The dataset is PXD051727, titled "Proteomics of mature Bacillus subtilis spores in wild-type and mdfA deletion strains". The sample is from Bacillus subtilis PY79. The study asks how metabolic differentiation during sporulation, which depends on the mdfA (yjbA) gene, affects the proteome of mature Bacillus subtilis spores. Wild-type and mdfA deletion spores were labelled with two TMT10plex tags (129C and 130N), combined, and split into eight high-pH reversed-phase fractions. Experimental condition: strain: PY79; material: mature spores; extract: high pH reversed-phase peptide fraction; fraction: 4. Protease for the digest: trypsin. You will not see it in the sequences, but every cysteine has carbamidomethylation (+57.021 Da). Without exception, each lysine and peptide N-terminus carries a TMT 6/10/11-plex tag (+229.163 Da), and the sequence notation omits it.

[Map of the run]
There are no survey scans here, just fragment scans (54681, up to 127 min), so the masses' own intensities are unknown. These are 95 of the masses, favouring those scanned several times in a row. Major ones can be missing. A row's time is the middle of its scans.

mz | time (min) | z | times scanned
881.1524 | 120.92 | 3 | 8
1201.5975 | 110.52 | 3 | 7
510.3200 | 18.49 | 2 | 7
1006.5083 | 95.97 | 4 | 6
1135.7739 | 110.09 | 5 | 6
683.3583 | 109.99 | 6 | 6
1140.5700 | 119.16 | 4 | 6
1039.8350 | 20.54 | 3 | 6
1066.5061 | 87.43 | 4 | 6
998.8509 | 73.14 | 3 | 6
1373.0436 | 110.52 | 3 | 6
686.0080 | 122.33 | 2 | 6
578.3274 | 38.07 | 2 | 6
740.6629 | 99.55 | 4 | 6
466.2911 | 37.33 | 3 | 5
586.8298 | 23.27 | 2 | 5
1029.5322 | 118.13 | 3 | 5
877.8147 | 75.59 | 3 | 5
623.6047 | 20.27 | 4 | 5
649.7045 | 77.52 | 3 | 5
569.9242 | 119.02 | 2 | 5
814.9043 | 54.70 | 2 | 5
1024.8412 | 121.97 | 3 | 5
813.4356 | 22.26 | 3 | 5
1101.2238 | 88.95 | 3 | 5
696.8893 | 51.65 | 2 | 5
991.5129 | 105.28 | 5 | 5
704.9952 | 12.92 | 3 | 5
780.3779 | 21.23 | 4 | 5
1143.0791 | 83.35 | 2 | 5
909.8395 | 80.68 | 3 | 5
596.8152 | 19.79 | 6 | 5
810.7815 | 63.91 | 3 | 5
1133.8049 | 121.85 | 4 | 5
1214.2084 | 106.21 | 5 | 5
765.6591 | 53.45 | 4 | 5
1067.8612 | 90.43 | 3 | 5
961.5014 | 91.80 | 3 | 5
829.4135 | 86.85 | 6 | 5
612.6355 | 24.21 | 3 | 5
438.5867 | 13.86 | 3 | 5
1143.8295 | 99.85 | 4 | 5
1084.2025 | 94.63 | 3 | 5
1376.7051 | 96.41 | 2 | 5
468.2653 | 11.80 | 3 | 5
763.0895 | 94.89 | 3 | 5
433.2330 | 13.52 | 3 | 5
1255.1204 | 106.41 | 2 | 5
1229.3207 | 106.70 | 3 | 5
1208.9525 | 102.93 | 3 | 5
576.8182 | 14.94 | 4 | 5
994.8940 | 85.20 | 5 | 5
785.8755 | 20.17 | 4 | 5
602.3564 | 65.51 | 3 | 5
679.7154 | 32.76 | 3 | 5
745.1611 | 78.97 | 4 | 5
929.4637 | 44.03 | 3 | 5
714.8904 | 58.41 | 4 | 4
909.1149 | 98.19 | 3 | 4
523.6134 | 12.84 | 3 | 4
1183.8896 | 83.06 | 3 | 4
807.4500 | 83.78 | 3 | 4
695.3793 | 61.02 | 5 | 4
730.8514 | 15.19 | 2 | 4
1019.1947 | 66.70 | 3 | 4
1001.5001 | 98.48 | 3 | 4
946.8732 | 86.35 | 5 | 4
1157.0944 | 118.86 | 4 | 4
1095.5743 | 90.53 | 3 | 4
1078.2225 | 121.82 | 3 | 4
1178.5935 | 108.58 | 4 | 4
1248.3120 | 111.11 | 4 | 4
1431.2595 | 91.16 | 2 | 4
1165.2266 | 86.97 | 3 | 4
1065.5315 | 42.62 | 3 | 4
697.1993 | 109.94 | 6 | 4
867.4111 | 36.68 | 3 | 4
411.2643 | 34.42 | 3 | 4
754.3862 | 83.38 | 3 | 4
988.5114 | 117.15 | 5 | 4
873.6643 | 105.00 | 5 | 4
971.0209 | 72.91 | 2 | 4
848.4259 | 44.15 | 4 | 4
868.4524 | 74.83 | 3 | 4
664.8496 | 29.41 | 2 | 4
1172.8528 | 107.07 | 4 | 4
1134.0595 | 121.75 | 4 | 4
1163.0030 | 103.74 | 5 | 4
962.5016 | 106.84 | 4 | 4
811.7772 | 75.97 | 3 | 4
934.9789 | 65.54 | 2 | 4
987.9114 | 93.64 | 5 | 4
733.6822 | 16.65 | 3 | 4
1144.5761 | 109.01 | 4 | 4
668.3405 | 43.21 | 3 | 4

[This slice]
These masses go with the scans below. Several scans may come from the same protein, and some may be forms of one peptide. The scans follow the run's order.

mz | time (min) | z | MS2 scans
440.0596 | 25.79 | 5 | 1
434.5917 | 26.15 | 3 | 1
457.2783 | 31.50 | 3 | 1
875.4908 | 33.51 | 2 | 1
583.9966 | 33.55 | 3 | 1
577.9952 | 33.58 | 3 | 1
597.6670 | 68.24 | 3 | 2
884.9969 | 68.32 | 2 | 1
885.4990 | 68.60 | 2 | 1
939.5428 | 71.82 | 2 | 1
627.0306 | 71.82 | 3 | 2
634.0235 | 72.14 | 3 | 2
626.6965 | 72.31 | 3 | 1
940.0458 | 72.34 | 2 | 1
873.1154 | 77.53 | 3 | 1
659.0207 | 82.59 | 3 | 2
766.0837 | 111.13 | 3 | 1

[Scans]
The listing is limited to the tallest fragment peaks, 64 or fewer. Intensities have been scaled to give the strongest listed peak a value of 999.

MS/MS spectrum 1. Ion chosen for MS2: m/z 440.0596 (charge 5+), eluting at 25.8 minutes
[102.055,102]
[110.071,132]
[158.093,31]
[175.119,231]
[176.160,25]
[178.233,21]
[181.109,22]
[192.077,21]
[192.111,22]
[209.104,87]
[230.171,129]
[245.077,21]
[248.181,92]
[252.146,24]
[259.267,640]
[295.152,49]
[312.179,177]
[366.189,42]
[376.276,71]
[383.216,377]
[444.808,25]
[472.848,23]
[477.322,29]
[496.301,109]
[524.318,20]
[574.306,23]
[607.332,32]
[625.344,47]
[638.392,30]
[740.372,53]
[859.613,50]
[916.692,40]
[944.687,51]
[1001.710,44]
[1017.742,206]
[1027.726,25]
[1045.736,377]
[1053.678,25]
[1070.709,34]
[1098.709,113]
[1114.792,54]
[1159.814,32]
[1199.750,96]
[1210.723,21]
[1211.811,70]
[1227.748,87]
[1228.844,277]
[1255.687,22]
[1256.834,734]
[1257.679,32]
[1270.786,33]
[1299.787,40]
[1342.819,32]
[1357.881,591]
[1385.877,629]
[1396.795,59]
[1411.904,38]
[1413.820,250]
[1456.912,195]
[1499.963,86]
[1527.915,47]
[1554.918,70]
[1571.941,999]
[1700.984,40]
Matched peaks: {"175.119": "y1 +R", "312.179": "y2 +H", "383.216": "y3 +A", "192.111": "y3 2+", "496.301": "y4 +I", "625.344": "y5 +E", "740.372": "y6 +D", "944.687": "b2 +KK", "472.848": "b2 2+", "1045.736": "b3 +T", "1256.834": "b5 +PN", "1385.877": "b6 +E", "1456.912": "b7 +A", "1571.941": "b8 +D", "1700.984": "b9 +E", "158.093": "y1-NH3", "295.152": "y2-NH3", "366.189": "y3-NH3", "607.332": "y5-H2O", "1027.726": "b3-H2O", "1554.918": "b8-NH3", "916.692": "a2", "1017.742": "a3", "1228.844": "a5", "1357.881": "a6", "181.109": "internal-AH-CO", "209.104": "internal-AH", "245.077": "internal-DE", "102.055": "immonium E", "110.071": "immonium H", "230.171": "tag ion"}
ID: KKTPNEADEIAHR
Reliability: high, 99%

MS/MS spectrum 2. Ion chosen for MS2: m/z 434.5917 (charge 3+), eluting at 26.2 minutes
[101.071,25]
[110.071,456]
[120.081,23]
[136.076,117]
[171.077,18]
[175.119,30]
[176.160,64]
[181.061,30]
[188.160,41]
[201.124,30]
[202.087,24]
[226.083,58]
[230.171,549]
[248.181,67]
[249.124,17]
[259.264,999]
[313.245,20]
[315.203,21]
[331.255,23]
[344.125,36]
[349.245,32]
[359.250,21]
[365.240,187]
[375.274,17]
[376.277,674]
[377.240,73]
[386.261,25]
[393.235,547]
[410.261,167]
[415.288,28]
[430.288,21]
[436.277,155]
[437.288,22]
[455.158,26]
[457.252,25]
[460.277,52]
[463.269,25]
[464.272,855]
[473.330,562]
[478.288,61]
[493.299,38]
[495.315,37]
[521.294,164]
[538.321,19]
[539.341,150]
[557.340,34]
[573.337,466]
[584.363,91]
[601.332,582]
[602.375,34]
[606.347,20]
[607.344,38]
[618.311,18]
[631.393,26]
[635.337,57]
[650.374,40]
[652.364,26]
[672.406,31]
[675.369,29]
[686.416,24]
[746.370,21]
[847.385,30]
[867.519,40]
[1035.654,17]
Matched peaks: {"376.277": "y1 +K", "473.330": "y2 +P", "602.375": "y3 +E", "393.235": "b1 +Y", "464.272": "b2 +A", "601.332": "b3 +H", "359.250": "y1-NH3", "584.363": "y3-H2O", "365.240": "a1", "436.277": "a2", "573.337": "a3", "110.071": "immonium H", "136.076": "immonium Y", "230.171": "tag ion"}
ID: YAHVEPK
Reliability: high, 99%

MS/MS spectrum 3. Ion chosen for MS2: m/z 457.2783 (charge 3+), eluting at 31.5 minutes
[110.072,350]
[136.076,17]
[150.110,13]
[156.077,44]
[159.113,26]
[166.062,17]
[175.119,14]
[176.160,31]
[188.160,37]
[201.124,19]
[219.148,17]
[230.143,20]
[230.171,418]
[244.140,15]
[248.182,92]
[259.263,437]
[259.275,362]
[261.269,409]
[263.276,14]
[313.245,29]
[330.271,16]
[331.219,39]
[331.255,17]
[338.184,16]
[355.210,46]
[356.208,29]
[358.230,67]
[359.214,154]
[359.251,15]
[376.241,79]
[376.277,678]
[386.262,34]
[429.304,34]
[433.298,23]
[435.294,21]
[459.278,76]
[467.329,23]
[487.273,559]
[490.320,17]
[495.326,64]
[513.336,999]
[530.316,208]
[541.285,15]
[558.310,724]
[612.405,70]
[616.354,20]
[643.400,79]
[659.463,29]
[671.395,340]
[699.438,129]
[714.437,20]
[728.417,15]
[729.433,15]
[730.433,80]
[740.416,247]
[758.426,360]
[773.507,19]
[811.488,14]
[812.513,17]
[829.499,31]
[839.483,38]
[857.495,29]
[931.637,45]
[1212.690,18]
Matched peaks: {"376.277": "y1 +K", "513.336": "y2 +H", "612.405": "y3 +V", "699.438": "y4 +S", "359.214": "b1 +E", "487.273": "b2 +Q", "558.310": "b3 +A", "671.395": "b4 +L", "758.426": "b5 +S", "857.495": "b6 +V", "359.251": "y1-NH3", "495.326": "y2-H2O", "541.285": "b3-NH3", "740.416": "b5-H2O", "839.483": "b6-H2O", "331.219": "a1", "459.278": "a2", "530.316": "a3", "643.400": "a4", "730.433": "a5", "829.499": "a6", "201.124": "internal-LS", "110.072": "immonium H", "230.171": "tag ion"}
ID: EQALSVHK
Reliability: high, 99%

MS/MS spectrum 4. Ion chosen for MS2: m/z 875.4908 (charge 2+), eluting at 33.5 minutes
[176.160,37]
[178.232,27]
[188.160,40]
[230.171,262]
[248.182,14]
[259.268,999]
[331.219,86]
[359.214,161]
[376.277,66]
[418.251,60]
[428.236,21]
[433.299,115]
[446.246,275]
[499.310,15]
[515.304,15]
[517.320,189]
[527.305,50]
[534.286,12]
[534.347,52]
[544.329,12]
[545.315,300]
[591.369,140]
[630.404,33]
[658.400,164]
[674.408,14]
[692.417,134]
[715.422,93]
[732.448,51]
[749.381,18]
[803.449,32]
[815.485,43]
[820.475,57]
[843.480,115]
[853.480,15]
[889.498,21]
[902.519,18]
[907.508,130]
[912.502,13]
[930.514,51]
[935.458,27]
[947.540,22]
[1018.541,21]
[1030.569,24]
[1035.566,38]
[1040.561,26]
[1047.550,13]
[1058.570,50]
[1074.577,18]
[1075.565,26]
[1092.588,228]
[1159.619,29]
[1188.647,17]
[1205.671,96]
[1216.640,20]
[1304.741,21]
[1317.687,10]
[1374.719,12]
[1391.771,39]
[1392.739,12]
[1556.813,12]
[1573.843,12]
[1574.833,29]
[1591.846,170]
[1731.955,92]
Matched peaks: {"376.277": "y1 +K", "433.299": "y2 +G", "534.347": "y3 +T", "591.369": "y4 +G", "692.417": "y5 +T", "820.475": "y6 +Q", "907.508": "y7 +S", "1035.566": "y8 +Q", "1092.588": "y9 +G", "1205.671": "y10 +I", "1304.741": "y11 +V", "1391.771": "y12 +S", "359.214": "b1 +E", "446.246": "b2 +S", "545.315": "b3 +V", "658.400": "b4 +I", "715.422": "b5 +G", "843.480": "b6 +Q", "930.514": "b7 +S", "1058.570": "b8 +Q", "1159.619": "b9 +T", "1216.640": "b10 +G", "1317.687": "b11 +T", "1374.719": "b12 +G", "674.408": "y5-H2O", "803.449": "y6-NH3", "889.498": "y7-H2O", "1018.541": "y8-NH3", "1074.577": "y9-H2O", "1075.565": "y9-NH3", "1188.647": "y10-NH3", "428.236": "b2-H2O", "527.305": "b3-H2O", "912.502": "b7-H2O", "1040.561": "b8-H2O", "331.219": "a1", "418.251": "a2", "517.320": "a3", "630.404": "a4", "815.485": "a6", "902.519": "a7", "230.171": "tag ion"}
ID: ESVIGQSQTGTGK
Reliability: high, 99%

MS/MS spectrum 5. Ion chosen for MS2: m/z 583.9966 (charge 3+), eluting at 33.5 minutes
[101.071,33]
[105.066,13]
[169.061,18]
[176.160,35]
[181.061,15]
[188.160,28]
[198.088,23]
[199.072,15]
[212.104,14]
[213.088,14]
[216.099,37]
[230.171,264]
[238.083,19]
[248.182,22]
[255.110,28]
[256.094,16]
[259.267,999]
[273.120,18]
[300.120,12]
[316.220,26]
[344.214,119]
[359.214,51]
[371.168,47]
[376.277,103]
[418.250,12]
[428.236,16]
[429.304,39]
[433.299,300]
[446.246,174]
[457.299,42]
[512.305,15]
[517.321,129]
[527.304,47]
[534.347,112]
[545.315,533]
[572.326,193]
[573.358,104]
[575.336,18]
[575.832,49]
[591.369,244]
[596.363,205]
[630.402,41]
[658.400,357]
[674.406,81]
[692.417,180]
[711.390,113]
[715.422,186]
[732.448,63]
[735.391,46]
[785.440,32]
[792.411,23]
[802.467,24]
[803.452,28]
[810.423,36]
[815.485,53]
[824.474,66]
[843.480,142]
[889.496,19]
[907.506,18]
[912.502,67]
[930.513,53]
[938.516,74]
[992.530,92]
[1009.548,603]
Same neutral mass as scan 4, at another charge and at about the same time. The peaks in common include that scan's b6, b7, y1, y2, y3, y4, y5 and y7.
Matched peaks: {"376.277": "y1 +K", "433.299": "y2 +G", "534.347": "y3 +T", "591.369": "y4 +G", "692.417": "y5 +T", "907.506": "y7 +SQ", "359.214": "b1 +E", "446.246": "b2 +S", "545.315": "b3 +V", "658.400": "b4 +I", "715.422": "b5 +G", "843.480": "b6 +Q", "930.513": "b7 +S", "573.358": "y4-H2O", "674.406": "y5-H2O", "802.467": "y6-H2O", "803.452": "y6-NH3", "889.496": "y7-H2O", "428.236": "b2-H2O", "527.304": "b3-H2O", "912.502": "b7-H2O", "418.250": "a2", "517.321": "a3", "630.402": "a4", "815.485": "a6", "198.088": "internal-QS-H2O", "216.099": "internal-QS", "255.110": "internal-GQS-H2O", "273.120": "internal-GQS", "101.071": "immonium Q", "230.171": "tag ion"}
ID: ESVIGQSQTGTGK
Reliability: high, 99%

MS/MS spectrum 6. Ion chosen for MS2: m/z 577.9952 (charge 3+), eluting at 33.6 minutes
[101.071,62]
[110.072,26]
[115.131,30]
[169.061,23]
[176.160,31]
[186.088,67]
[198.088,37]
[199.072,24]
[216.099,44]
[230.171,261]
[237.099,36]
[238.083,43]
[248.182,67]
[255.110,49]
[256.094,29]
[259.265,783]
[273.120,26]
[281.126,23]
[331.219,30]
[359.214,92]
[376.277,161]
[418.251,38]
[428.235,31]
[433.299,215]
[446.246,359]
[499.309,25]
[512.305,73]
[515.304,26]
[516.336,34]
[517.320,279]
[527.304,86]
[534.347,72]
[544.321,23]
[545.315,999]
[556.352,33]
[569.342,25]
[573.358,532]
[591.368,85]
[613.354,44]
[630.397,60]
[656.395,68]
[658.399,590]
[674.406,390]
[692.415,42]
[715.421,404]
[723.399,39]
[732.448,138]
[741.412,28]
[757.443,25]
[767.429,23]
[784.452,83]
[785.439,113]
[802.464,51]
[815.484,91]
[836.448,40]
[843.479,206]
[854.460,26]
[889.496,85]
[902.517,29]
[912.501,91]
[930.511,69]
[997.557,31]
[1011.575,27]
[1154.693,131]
Matched peaks: none made
ID: no peptide assigned

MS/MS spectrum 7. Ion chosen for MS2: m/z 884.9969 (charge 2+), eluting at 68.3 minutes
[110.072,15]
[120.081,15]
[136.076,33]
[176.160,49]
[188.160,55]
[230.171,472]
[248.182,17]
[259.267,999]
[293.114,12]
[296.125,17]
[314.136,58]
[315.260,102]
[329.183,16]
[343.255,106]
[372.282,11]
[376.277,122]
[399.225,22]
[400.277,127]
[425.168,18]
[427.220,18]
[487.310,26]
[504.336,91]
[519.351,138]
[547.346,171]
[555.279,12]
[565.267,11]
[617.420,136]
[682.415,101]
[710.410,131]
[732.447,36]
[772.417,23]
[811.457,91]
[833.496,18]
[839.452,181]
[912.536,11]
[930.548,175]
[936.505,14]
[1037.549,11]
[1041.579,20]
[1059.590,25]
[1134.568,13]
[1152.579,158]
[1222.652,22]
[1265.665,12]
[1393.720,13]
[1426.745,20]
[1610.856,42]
Matched peaks: {"376.277": "y1 +K", "504.336": "y2 +Q", "617.420": "y3 +I", "732.447": "y4 +D", "833.496": "y5 +T", "930.548": "y6 +P", "1059.590": "y7 +E", "1222.652": "y8 +Y", "1426.745": "y10 +GF", "343.255": "b1 +L", "400.277": "b2 +G", "547.346": "b3 +F", "710.410": "b4 +Y", "839.452": "b5 +E", "936.505": "b6 +P", "1037.549": "b7 +T", "1152.579": "b8 +D", "1265.665": "b9 +I", "1393.720": "b10 +Q", "487.310": "y2-NH3", "912.536": "y6-H2O", "1041.579": "y7-H2O", "1134.568": "b8-H2O", "315.260": "a1", "372.282": "a2", "519.351": "a3", "682.415": "a4", "811.457": "a5", "293.114": "internal-YE", "296.125": "internal-PTD-H2O", "314.136": "internal-PTD", "427.220": "internal-PTDI", "555.279": "internal-PTDIQ", "120.081": "immonium F", "136.076": "immonium Y", "230.171": "tag ion"}
ID: LGFYEPTDIQK
Reliability: high, 99%

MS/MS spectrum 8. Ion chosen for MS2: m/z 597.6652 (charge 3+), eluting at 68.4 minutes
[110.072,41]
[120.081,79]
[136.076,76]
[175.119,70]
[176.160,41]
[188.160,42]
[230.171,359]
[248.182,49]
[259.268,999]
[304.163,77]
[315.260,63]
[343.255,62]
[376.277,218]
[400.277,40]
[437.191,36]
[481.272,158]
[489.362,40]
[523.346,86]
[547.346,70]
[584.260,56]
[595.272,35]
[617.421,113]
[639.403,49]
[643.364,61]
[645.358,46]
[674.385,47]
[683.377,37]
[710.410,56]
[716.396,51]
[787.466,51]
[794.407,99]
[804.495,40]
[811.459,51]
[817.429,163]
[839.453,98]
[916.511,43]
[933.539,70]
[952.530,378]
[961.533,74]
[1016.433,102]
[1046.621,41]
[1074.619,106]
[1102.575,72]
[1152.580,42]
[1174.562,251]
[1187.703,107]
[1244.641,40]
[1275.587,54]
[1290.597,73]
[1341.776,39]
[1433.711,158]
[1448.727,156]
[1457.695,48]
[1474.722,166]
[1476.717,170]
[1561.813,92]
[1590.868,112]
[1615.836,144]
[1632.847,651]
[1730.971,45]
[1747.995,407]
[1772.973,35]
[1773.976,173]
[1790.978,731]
Against scan 7, this peptide measures about 21.99 Da heavier. The peaks in common include that scan's b1, b2, b3, b4, b5, y1 and y3. Moved by the same mass: scan 7's b8 to 1174.562, y6 to 952.530, y8 to 1244.641, y10 to 1448.727.
Matched peaks: {"376.277": "y1 +K", "617.421": "y3 +IQ", "952.530": "y6 +PTD[Cation:Na]", "1244.641": "y8 +YE", "1448.727": "y10 +GF", "343.255": "b1 +L", "400.277": "b2 +G", "547.346": "b3 +F", "710.410": "b4 +Y", "839.453": "b5 +E", "1174.562": "b8 +PTD[Cation:Na]", "315.260": "a1", "811.459": "a5", "1790.978": "prec", "120.081": "immonium F", "136.076": "immonium Y", "230.171": "tag ion"}
ID: LGFYEPTDIQK + a sodium ion in place of a proton (+21.982 Da) (site open)
Reliability: fairly high, 90%

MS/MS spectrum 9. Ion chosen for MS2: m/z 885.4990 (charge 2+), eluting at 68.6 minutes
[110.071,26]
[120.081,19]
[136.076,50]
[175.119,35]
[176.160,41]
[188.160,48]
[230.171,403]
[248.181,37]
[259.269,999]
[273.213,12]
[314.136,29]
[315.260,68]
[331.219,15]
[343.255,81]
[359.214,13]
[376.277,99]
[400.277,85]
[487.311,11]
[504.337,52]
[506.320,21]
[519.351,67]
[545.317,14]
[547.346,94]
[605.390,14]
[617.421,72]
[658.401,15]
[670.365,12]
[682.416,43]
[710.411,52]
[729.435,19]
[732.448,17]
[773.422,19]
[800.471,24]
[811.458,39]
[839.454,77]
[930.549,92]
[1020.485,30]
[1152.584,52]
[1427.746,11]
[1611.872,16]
Matched peaks: {"376.277": "y1 +K", "504.337": "y2 +Q", "617.421": "y3 +I", "732.448": "y4 +D", "930.549": "y6 +PT", "343.255": "b1 +L", "400.277": "b2 +G", "547.346": "b3 +F", "710.411": "b4 +Y", "839.454": "b5 +E", "1152.584": "b8 +PTD", "487.311": "y2-NH3", "315.260": "a1", "519.351": "a3", "682.416": "a4", "811.458": "a5", "314.136": "internal-PTD", "120.081": "immonium F", "136.076": "immonium Y", "230.171": "tag ion"}
ID: LGFYEPTDIQK selected as M+1
Reliability: high, 99%

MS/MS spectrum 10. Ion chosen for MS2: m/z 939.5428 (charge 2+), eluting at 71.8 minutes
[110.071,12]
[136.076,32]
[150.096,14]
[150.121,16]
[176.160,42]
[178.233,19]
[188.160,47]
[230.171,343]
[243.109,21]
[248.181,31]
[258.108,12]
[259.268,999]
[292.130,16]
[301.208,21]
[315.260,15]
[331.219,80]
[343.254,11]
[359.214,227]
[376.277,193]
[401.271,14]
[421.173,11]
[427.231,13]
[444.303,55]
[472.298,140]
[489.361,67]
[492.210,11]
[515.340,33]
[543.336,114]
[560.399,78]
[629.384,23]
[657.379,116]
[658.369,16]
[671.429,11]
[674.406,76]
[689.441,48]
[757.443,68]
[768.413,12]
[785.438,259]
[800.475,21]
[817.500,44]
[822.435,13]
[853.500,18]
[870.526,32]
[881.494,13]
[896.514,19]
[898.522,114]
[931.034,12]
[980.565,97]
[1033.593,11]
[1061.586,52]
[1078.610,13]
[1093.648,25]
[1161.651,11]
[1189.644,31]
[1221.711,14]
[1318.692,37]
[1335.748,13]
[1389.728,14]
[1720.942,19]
Matched peaks: {"376.277": "y1 +K", "489.361": "y2 +L", "560.399": "y3 +A", "689.441": "y4 +E", "817.500": "y5 +Q", "980.565": "y6 +Y", "1093.648": "y7 +I", "1221.711": "y8 +Q", "1335.748": "y9 +N", "359.214": "b1 +E", "472.298": "b2 +L", "543.336": "b3 +A", "657.379": "b4 +N", "785.438": "b5 +Q", "898.522": "b6 +I", "1061.586": "b7 +Y", "1189.644": "b8 +Q", "1318.692": "b9 +E", "1389.728": "b10 +A", "671.429": "y4-H2O", "800.475": "y5-NH3", "768.413": "b5-NH3", "881.494": "b6-NH3", "331.219": "a1", "444.303": "a2", "515.340": "a3", "629.384": "a4", "757.443": "a5", "870.526": "a6", "1033.593": "a7", "1161.651": "a8", "931.034": "prec-NH3 2+", "243.109": "internal-NQ", "258.108": "internal-QE", "292.130": "internal-YQ", "421.173": "internal-YQE", "427.231": "internal-LANQ", "492.210": "internal-YQEA", "136.076": "immonium Y", "230.171": "tag ion"}
ID: ELANQIYQEALK
Reliability: high, 99%

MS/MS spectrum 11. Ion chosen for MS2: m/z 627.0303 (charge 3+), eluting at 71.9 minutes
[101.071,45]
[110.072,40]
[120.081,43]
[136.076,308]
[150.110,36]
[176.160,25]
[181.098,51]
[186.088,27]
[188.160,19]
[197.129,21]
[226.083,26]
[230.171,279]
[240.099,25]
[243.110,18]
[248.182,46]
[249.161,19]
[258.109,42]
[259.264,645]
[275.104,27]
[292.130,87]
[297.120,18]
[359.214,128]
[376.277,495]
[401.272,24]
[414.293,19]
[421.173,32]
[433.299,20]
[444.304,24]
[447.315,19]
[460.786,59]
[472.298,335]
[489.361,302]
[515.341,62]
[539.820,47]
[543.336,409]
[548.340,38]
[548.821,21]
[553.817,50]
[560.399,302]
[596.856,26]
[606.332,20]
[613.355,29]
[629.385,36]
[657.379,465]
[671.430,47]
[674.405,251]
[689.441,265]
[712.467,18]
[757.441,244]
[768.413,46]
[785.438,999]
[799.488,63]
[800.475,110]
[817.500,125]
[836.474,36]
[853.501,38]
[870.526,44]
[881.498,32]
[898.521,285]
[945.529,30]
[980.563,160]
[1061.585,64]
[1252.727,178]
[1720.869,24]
Matched peaks: {"376.277": "y1 +K", "489.361": "y2 +L", "560.399": "y3 +A", "689.441": "y4 +E", "817.500": "y5 +Q", "980.563": "y6 +Y", "359.214": "b1 +E", "472.298": "b2 +L", "543.336": "b3 +A", "657.379": "b4 +N", "785.438": "b5 +Q", "898.521": "b6 +I", "1061.585": "b7 +Y", "671.430": "y4-H2O", "799.488": "y5-H2O", "800.475": "y5-NH3", "768.413": "b5-NH3", "881.498": "b6-NH3", "444.304": "a2", "515.341": "a3", "629.385": "a4", "757.441": "a5", "870.526": "a6", "186.088": "internal-AN", "240.099": "internal-QE-H2O", "243.110": "internal-NQ", "258.109": "internal-QE", "292.130": "internal-YQ", "421.173": "internal-YQE", "101.071": "immonium Q", "136.076": "immonium Y", "230.171": "tag ion"}
ID: ELANQIYQEALK selected as M+1
Reliability: high, 99%

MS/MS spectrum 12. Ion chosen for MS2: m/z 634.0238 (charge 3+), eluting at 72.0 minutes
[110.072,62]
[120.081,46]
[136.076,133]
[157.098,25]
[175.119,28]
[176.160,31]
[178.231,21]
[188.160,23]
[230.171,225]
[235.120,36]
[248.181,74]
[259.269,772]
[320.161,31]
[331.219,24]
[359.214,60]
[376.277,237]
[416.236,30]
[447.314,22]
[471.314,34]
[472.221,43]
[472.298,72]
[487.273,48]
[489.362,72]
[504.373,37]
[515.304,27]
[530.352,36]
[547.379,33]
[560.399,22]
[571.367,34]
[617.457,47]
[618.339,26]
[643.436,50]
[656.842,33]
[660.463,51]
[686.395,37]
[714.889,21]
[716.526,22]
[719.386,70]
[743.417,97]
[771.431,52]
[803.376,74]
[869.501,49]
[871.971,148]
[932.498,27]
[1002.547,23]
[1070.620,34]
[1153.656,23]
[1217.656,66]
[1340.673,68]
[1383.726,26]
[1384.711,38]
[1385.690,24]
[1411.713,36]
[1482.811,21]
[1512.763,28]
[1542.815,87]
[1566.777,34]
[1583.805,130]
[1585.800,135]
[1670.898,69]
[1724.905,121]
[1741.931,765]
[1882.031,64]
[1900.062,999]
Matched peaks: {"376.277": "y1 +K", "489.362": "y2 +L", "560.399": "y3 +A", "1002.547": "y6 +YQE[Cation:Na]", "714.889": "y10 2+", "771.431": "y11 2+ +L", "359.214": "b1 +E", "472.298": "b2 +L", "1340.673": "b9", "1411.713": "b10 +A", "331.219": "a1", "1900.062": "prec", "136.076": "immonium Y", "230.171": "tag ion"}
ID: ELANQIYQEALK with a sodium ion in place of a proton (+21.982 Da); the site is not settled
Reliability: low, 40%

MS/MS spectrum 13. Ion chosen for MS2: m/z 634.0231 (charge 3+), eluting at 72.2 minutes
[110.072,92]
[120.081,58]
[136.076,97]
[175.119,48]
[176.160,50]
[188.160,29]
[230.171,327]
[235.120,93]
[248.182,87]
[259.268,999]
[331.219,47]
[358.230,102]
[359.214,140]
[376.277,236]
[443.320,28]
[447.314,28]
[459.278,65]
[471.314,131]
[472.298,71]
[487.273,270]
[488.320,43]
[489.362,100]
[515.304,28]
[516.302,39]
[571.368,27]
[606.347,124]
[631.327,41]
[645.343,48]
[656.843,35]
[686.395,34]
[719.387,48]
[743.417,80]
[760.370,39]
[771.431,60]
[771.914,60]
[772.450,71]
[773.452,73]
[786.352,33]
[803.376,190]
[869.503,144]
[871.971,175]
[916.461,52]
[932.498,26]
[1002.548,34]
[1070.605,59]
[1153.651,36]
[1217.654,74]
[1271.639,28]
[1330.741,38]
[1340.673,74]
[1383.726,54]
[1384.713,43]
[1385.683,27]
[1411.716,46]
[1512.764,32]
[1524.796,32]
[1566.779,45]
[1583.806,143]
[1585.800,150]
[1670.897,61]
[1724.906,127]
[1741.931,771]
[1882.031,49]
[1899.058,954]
Matched peaks: {"376.277": "y1 +K", "489.362": "y2 +L", "1002.548": "y6", "771.431": "y11 2+", "359.214": "b1 +E", "472.298": "b2 +L", "1340.673": "b9", "1411.716": "b10 +A", "1524.796": "b11 +L", "331.219": "a1", "136.076": "immonium Y", "230.171": "tag ion"}
ID: ELANQIYQEALK plus a sodium ion in place of a proton (+21.982 Da), site not determined
Reliability: low, 40%

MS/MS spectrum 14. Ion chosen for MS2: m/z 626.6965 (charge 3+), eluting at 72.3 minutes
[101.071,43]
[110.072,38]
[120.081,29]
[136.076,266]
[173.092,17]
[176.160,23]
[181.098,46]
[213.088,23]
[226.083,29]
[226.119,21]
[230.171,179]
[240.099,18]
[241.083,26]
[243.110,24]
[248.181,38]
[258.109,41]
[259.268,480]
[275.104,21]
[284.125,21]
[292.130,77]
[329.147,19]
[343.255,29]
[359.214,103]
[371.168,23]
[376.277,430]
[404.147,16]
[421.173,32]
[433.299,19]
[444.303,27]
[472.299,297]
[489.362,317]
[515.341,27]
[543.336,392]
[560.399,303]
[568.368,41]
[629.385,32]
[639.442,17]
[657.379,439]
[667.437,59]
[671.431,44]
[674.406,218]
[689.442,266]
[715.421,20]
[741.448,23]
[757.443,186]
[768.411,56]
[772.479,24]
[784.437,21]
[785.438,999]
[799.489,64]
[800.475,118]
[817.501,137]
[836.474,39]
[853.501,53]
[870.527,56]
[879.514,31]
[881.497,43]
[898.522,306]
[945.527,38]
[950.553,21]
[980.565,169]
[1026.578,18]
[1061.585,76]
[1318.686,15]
The same neutral mass as scan 10, at another charge and at about the same time. The peaks in common include that scan's b7, b9, y1, y2, y3, y4, y5 and y6.
Matched peaks: {"376.277": "y1 +K", "489.362": "y2 +L", "560.399": "y3 +A", "689.442": "y4 +E", "817.501": "y5 +Q", "980.565": "y6 +Y", "359.214": "b1 +E", "472.299": "b2 +L", "543.336": "b3 +A", "657.379": "b4 +N", "785.438": "b5 +Q", "898.522": "b6 +I", "1061.585": "b7 +Y", "1318.686": "b9 +QE", "671.431": "y4-H2O", "799.489": "y5-H2O", "800.475": "y5-NH3", "768.411": "b5-NH3", "881.497": "b6-NH3", "444.303": "a2", "515.341": "a3", "629.385": "a4", "757.443": "a5", "870.527": "a6", "240.099": "internal-QE-H2O", "243.110": "internal-NQ", "258.109": "internal-QE", "292.130": "internal-YQ", "329.147": "internal-QEA", "421.173": "internal-YQE", "101.071": "immonium Q", "136.076": "immonium Y", "230.171": "tag ion"}
ID: ELANQIYQEALK
Reliability: high, 99%

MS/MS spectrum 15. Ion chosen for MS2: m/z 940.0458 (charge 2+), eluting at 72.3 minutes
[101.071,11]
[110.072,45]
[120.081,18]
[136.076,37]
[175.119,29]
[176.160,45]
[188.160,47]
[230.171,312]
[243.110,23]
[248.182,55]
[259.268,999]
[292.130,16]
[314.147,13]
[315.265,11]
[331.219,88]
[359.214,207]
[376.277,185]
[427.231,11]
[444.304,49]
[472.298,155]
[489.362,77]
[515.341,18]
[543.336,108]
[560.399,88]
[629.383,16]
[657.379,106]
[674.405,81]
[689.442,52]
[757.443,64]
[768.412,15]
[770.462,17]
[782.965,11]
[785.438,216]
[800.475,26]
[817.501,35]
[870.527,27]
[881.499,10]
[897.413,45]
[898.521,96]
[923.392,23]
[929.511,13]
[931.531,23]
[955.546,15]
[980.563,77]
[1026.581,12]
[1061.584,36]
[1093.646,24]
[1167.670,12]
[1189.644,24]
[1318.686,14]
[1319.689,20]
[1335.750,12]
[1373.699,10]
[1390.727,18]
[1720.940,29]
Matched peaks: {"376.277": "y1 +K", "489.362": "y2 +L", "560.399": "y3 +A", "689.442": "y4 +E", "817.501": "y5 +Q", "980.563": "y6 +Y", "1093.646": "y7 +I", "1335.750": "y9 +NQ", "359.214": "b1 +E", "472.298": "b2 +L", "543.336": "b3 +A", "657.379": "b4 +N", "785.438": "b5 +Q", "898.521": "b6 +I", "1061.584": "b7 +Y", "1189.644": "b8 +Q", "1318.686": "b9 +E", "800.475": "y5-NH3", "768.412": "b5-NH3", "881.499": "b6-NH3", "331.219": "a1", "444.304": "a2", "515.341": "a3", "629.383": "a4", "757.443": "a5", "870.527": "a6", "243.110": "internal-NQ", "292.130": "internal-YQ", "314.147": "internal-ANQ", "427.231": "internal-LANQ", "101.071": "immonium Q", "136.076": "immonium Y", "230.171": "tag ion", "1319.689": "b9 13C"}
ID: ELANQIYQEALK selected as M+1
Reliability: high, 99%

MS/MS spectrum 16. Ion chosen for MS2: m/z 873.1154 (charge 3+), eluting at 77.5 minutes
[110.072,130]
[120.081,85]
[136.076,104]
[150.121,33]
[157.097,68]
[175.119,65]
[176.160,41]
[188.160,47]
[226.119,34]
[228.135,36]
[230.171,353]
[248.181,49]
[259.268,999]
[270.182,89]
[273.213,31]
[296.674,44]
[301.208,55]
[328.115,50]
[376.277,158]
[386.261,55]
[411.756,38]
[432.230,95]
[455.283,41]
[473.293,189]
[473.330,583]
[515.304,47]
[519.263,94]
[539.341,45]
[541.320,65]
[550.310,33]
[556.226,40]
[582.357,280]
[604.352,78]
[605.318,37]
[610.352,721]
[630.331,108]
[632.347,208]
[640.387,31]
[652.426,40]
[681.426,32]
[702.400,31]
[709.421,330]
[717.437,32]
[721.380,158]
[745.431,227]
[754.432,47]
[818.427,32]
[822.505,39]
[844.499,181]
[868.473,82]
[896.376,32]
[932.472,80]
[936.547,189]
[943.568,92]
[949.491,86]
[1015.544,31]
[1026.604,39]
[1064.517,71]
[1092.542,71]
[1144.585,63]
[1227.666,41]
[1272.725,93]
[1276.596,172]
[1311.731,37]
Matched peaks: {"175.119": "y1 +R", "721.380": "y5", "949.491": "y7 +LD", "1064.517": "y8 +D", "1276.596": "y10 +PD", "386.261": "b2 +GV", "473.293": "b3 +S", "610.352": "b4 +H", "709.421": "b5 +V", "822.505": "b6 +I", "411.756": "b6 2+", "936.547": "b7 +N", "550.310": "b8 2+ +Y", "932.472": "y7-NH3", "455.283": "b3-H2O", "296.674": "b4-H2O 2+", "1144.585": "b18-H2O 2+", "582.357": "a4", "681.426": "a5", "328.115": "internal-PDD", "556.226": "internal-PDDLD", "110.072": "immonium H", "120.081": "immonium F", "136.076": "immonium Y", "230.171": "tag ion"}
ID: GVSHVINYELPDDLDFYVHR
Reliability: high, 99%

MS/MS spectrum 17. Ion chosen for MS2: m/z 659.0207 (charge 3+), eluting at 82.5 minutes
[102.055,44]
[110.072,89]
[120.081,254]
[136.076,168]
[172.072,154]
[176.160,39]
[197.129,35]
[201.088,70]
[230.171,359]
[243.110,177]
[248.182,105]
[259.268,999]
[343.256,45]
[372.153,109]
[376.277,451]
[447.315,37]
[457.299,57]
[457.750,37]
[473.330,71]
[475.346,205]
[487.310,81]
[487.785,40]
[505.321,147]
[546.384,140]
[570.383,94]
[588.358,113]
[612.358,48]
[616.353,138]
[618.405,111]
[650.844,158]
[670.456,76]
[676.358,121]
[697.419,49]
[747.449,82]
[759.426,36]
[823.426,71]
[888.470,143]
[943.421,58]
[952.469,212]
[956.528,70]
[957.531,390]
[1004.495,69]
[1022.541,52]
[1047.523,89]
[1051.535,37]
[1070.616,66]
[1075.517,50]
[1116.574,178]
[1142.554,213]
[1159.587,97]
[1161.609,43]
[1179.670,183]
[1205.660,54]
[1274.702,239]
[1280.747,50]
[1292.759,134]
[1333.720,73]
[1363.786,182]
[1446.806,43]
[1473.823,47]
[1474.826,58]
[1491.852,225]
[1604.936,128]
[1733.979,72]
Matched peaks: {"376.277": "y1 +K", "505.321": "y2 +E", "618.405": "y3 +L", "747.449": "y4 +E", "676.358": "b4", "823.426": "b5 +F", "952.469": "b6 +E", "487.310": "y2-H2O", "612.358": "b4-CH4SO", "759.426": "b5-CH4SO", "888.470": "b6-CH4SO", "1051.535": "b7-CH4SO", "102.055": "immonium E", "120.081": "immonium F", "136.076": "immonium Y", "230.171": "tag ion"}
ID: M[Oxidation]GIEFEYLELEK
Reliability: high, 99%

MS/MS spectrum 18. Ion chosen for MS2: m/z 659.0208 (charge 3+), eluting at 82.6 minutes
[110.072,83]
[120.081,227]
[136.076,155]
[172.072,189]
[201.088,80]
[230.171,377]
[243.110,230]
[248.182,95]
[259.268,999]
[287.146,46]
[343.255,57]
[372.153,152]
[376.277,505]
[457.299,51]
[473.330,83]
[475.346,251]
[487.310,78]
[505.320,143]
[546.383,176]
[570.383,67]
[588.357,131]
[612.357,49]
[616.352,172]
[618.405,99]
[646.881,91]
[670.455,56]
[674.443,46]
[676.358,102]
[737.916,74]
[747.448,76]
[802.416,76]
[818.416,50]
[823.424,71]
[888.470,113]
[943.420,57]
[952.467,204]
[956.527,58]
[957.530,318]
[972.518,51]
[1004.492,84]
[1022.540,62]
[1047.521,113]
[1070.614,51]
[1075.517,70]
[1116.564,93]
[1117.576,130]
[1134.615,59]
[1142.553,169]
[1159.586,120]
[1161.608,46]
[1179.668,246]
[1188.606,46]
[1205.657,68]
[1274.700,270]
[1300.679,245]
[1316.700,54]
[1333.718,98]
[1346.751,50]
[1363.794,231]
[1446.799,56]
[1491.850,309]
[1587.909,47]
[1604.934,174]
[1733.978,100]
Same precursor as scan 17 and at about the same time. The peaks in common include scan 17's b4, b5, b6, y1, y2, y3 and y4.
Matched peaks: {"376.277": "y1 +K", "505.320": "y2 +E", "618.405": "y3 +L", "747.448": "y4 +E", "676.358": "b4", "823.424": "b5 +F", "952.467": "b6 +E", "487.310": "y2-H2O", "612.357": "b4-CH4SO", "888.470": "b6-CH4SO", "120.081": "immonium F", "136.076": "immonium Y", "230.171": "tag ion"}
ID: M[Oxidation]GIEFEYLELEK
Reliability: high, 99%

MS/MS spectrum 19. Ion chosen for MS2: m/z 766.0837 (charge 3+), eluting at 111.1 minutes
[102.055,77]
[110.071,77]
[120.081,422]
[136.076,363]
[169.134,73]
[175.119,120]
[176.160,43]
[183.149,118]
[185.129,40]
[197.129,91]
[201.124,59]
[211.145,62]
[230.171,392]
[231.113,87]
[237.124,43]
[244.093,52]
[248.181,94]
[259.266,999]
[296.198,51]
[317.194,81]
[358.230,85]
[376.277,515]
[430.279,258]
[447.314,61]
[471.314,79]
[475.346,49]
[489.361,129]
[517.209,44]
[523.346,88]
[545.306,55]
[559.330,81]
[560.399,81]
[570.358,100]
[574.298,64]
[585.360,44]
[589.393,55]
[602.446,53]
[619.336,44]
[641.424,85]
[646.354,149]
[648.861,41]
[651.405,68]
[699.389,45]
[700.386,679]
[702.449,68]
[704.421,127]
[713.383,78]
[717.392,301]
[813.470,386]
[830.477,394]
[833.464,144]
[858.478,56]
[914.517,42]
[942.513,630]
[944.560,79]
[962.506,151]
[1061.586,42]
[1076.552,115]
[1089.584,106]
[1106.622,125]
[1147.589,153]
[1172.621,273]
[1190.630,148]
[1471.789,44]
Matched peaks: {"175.119": "y1 +R", "317.194": "y3 +AA", "430.279": "y4 +L", "545.306": "y5 +D", "646.354": "y6 +T", "717.392": "y7 +A", "830.477": "y8 +I", "1106.622": "y10 +YI", "358.230": "b1 +Q", "471.314": "b2 +I", "585.360": "b3 +N", "700.386": "b4 +D", "813.470": "b5 +L", "942.513": "b6 +E", "1089.584": "b7 +F", "1190.630": "b8 +T", "1172.621": "b8-H2O", "914.517": "a6", "1061.586": "a7", "185.129": "internal-IA", "102.055": "immonium E", "120.081": "immonium F", "136.076": "immonium Y", "230.171": "tag ion"}
ID: QINDLEFTYIIATDLAAR
Reliability: high, 99%

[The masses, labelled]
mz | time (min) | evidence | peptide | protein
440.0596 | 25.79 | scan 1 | KKTPNEADEIAHR | cshB
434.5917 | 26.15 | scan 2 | YAHVEPK | cshB
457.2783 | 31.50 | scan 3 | EQALSVHK | cshB
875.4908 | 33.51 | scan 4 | ESVIGQSQTGTGK | cshB
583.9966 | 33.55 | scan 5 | ESVIGQSQTGTGK | cshB
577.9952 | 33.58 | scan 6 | no label | -
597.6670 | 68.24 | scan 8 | LGFYEPTDIQK with a sodium ion in place of a proton (+21.982 Da) (unlocalised) | cshB
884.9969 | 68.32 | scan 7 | LGFYEPTDIQK | cshB
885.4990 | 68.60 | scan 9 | LGFYEPTDIQK selected as M+1 | cshB
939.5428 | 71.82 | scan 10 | ELANQIYQEALK | cshB
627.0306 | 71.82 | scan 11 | ELANQIYQEALK selected as M+1 | cshB
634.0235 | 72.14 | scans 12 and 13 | ELANQIYQEALK, carrying a sodium ion in place of a proton (+21.982 Da) at an undetermined site (only a guess) | cshB, if the peptide is right
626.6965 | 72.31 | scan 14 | ELANQIYQEALK | cshB
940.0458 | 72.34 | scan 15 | ELANQIYQEALK selected as M+1 | cshB
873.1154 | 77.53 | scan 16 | GVSHVINYELPDDLDFYVHR | cshB
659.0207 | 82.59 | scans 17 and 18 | M[Oxidation]GIEFEYLELEK | cshB
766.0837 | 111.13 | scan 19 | QINDLEFTYIIATDLAAR | cshB

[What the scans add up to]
- Scans 1, 2, 3, 4, 5, 7, 8, 9, 10, 11, 14, 15, 16, 17, 18 and 19: 9 peptides of DEAD-box ATP-dependent RNA helicase CshB (cshB, P54475). These scans cover residues 22-32, 42-54, 83-94, 142-149, 207-213, 290-307, 313-332, 363-374 and 390-402 of its 438 residues. Scans 12 and 13 may belong here too.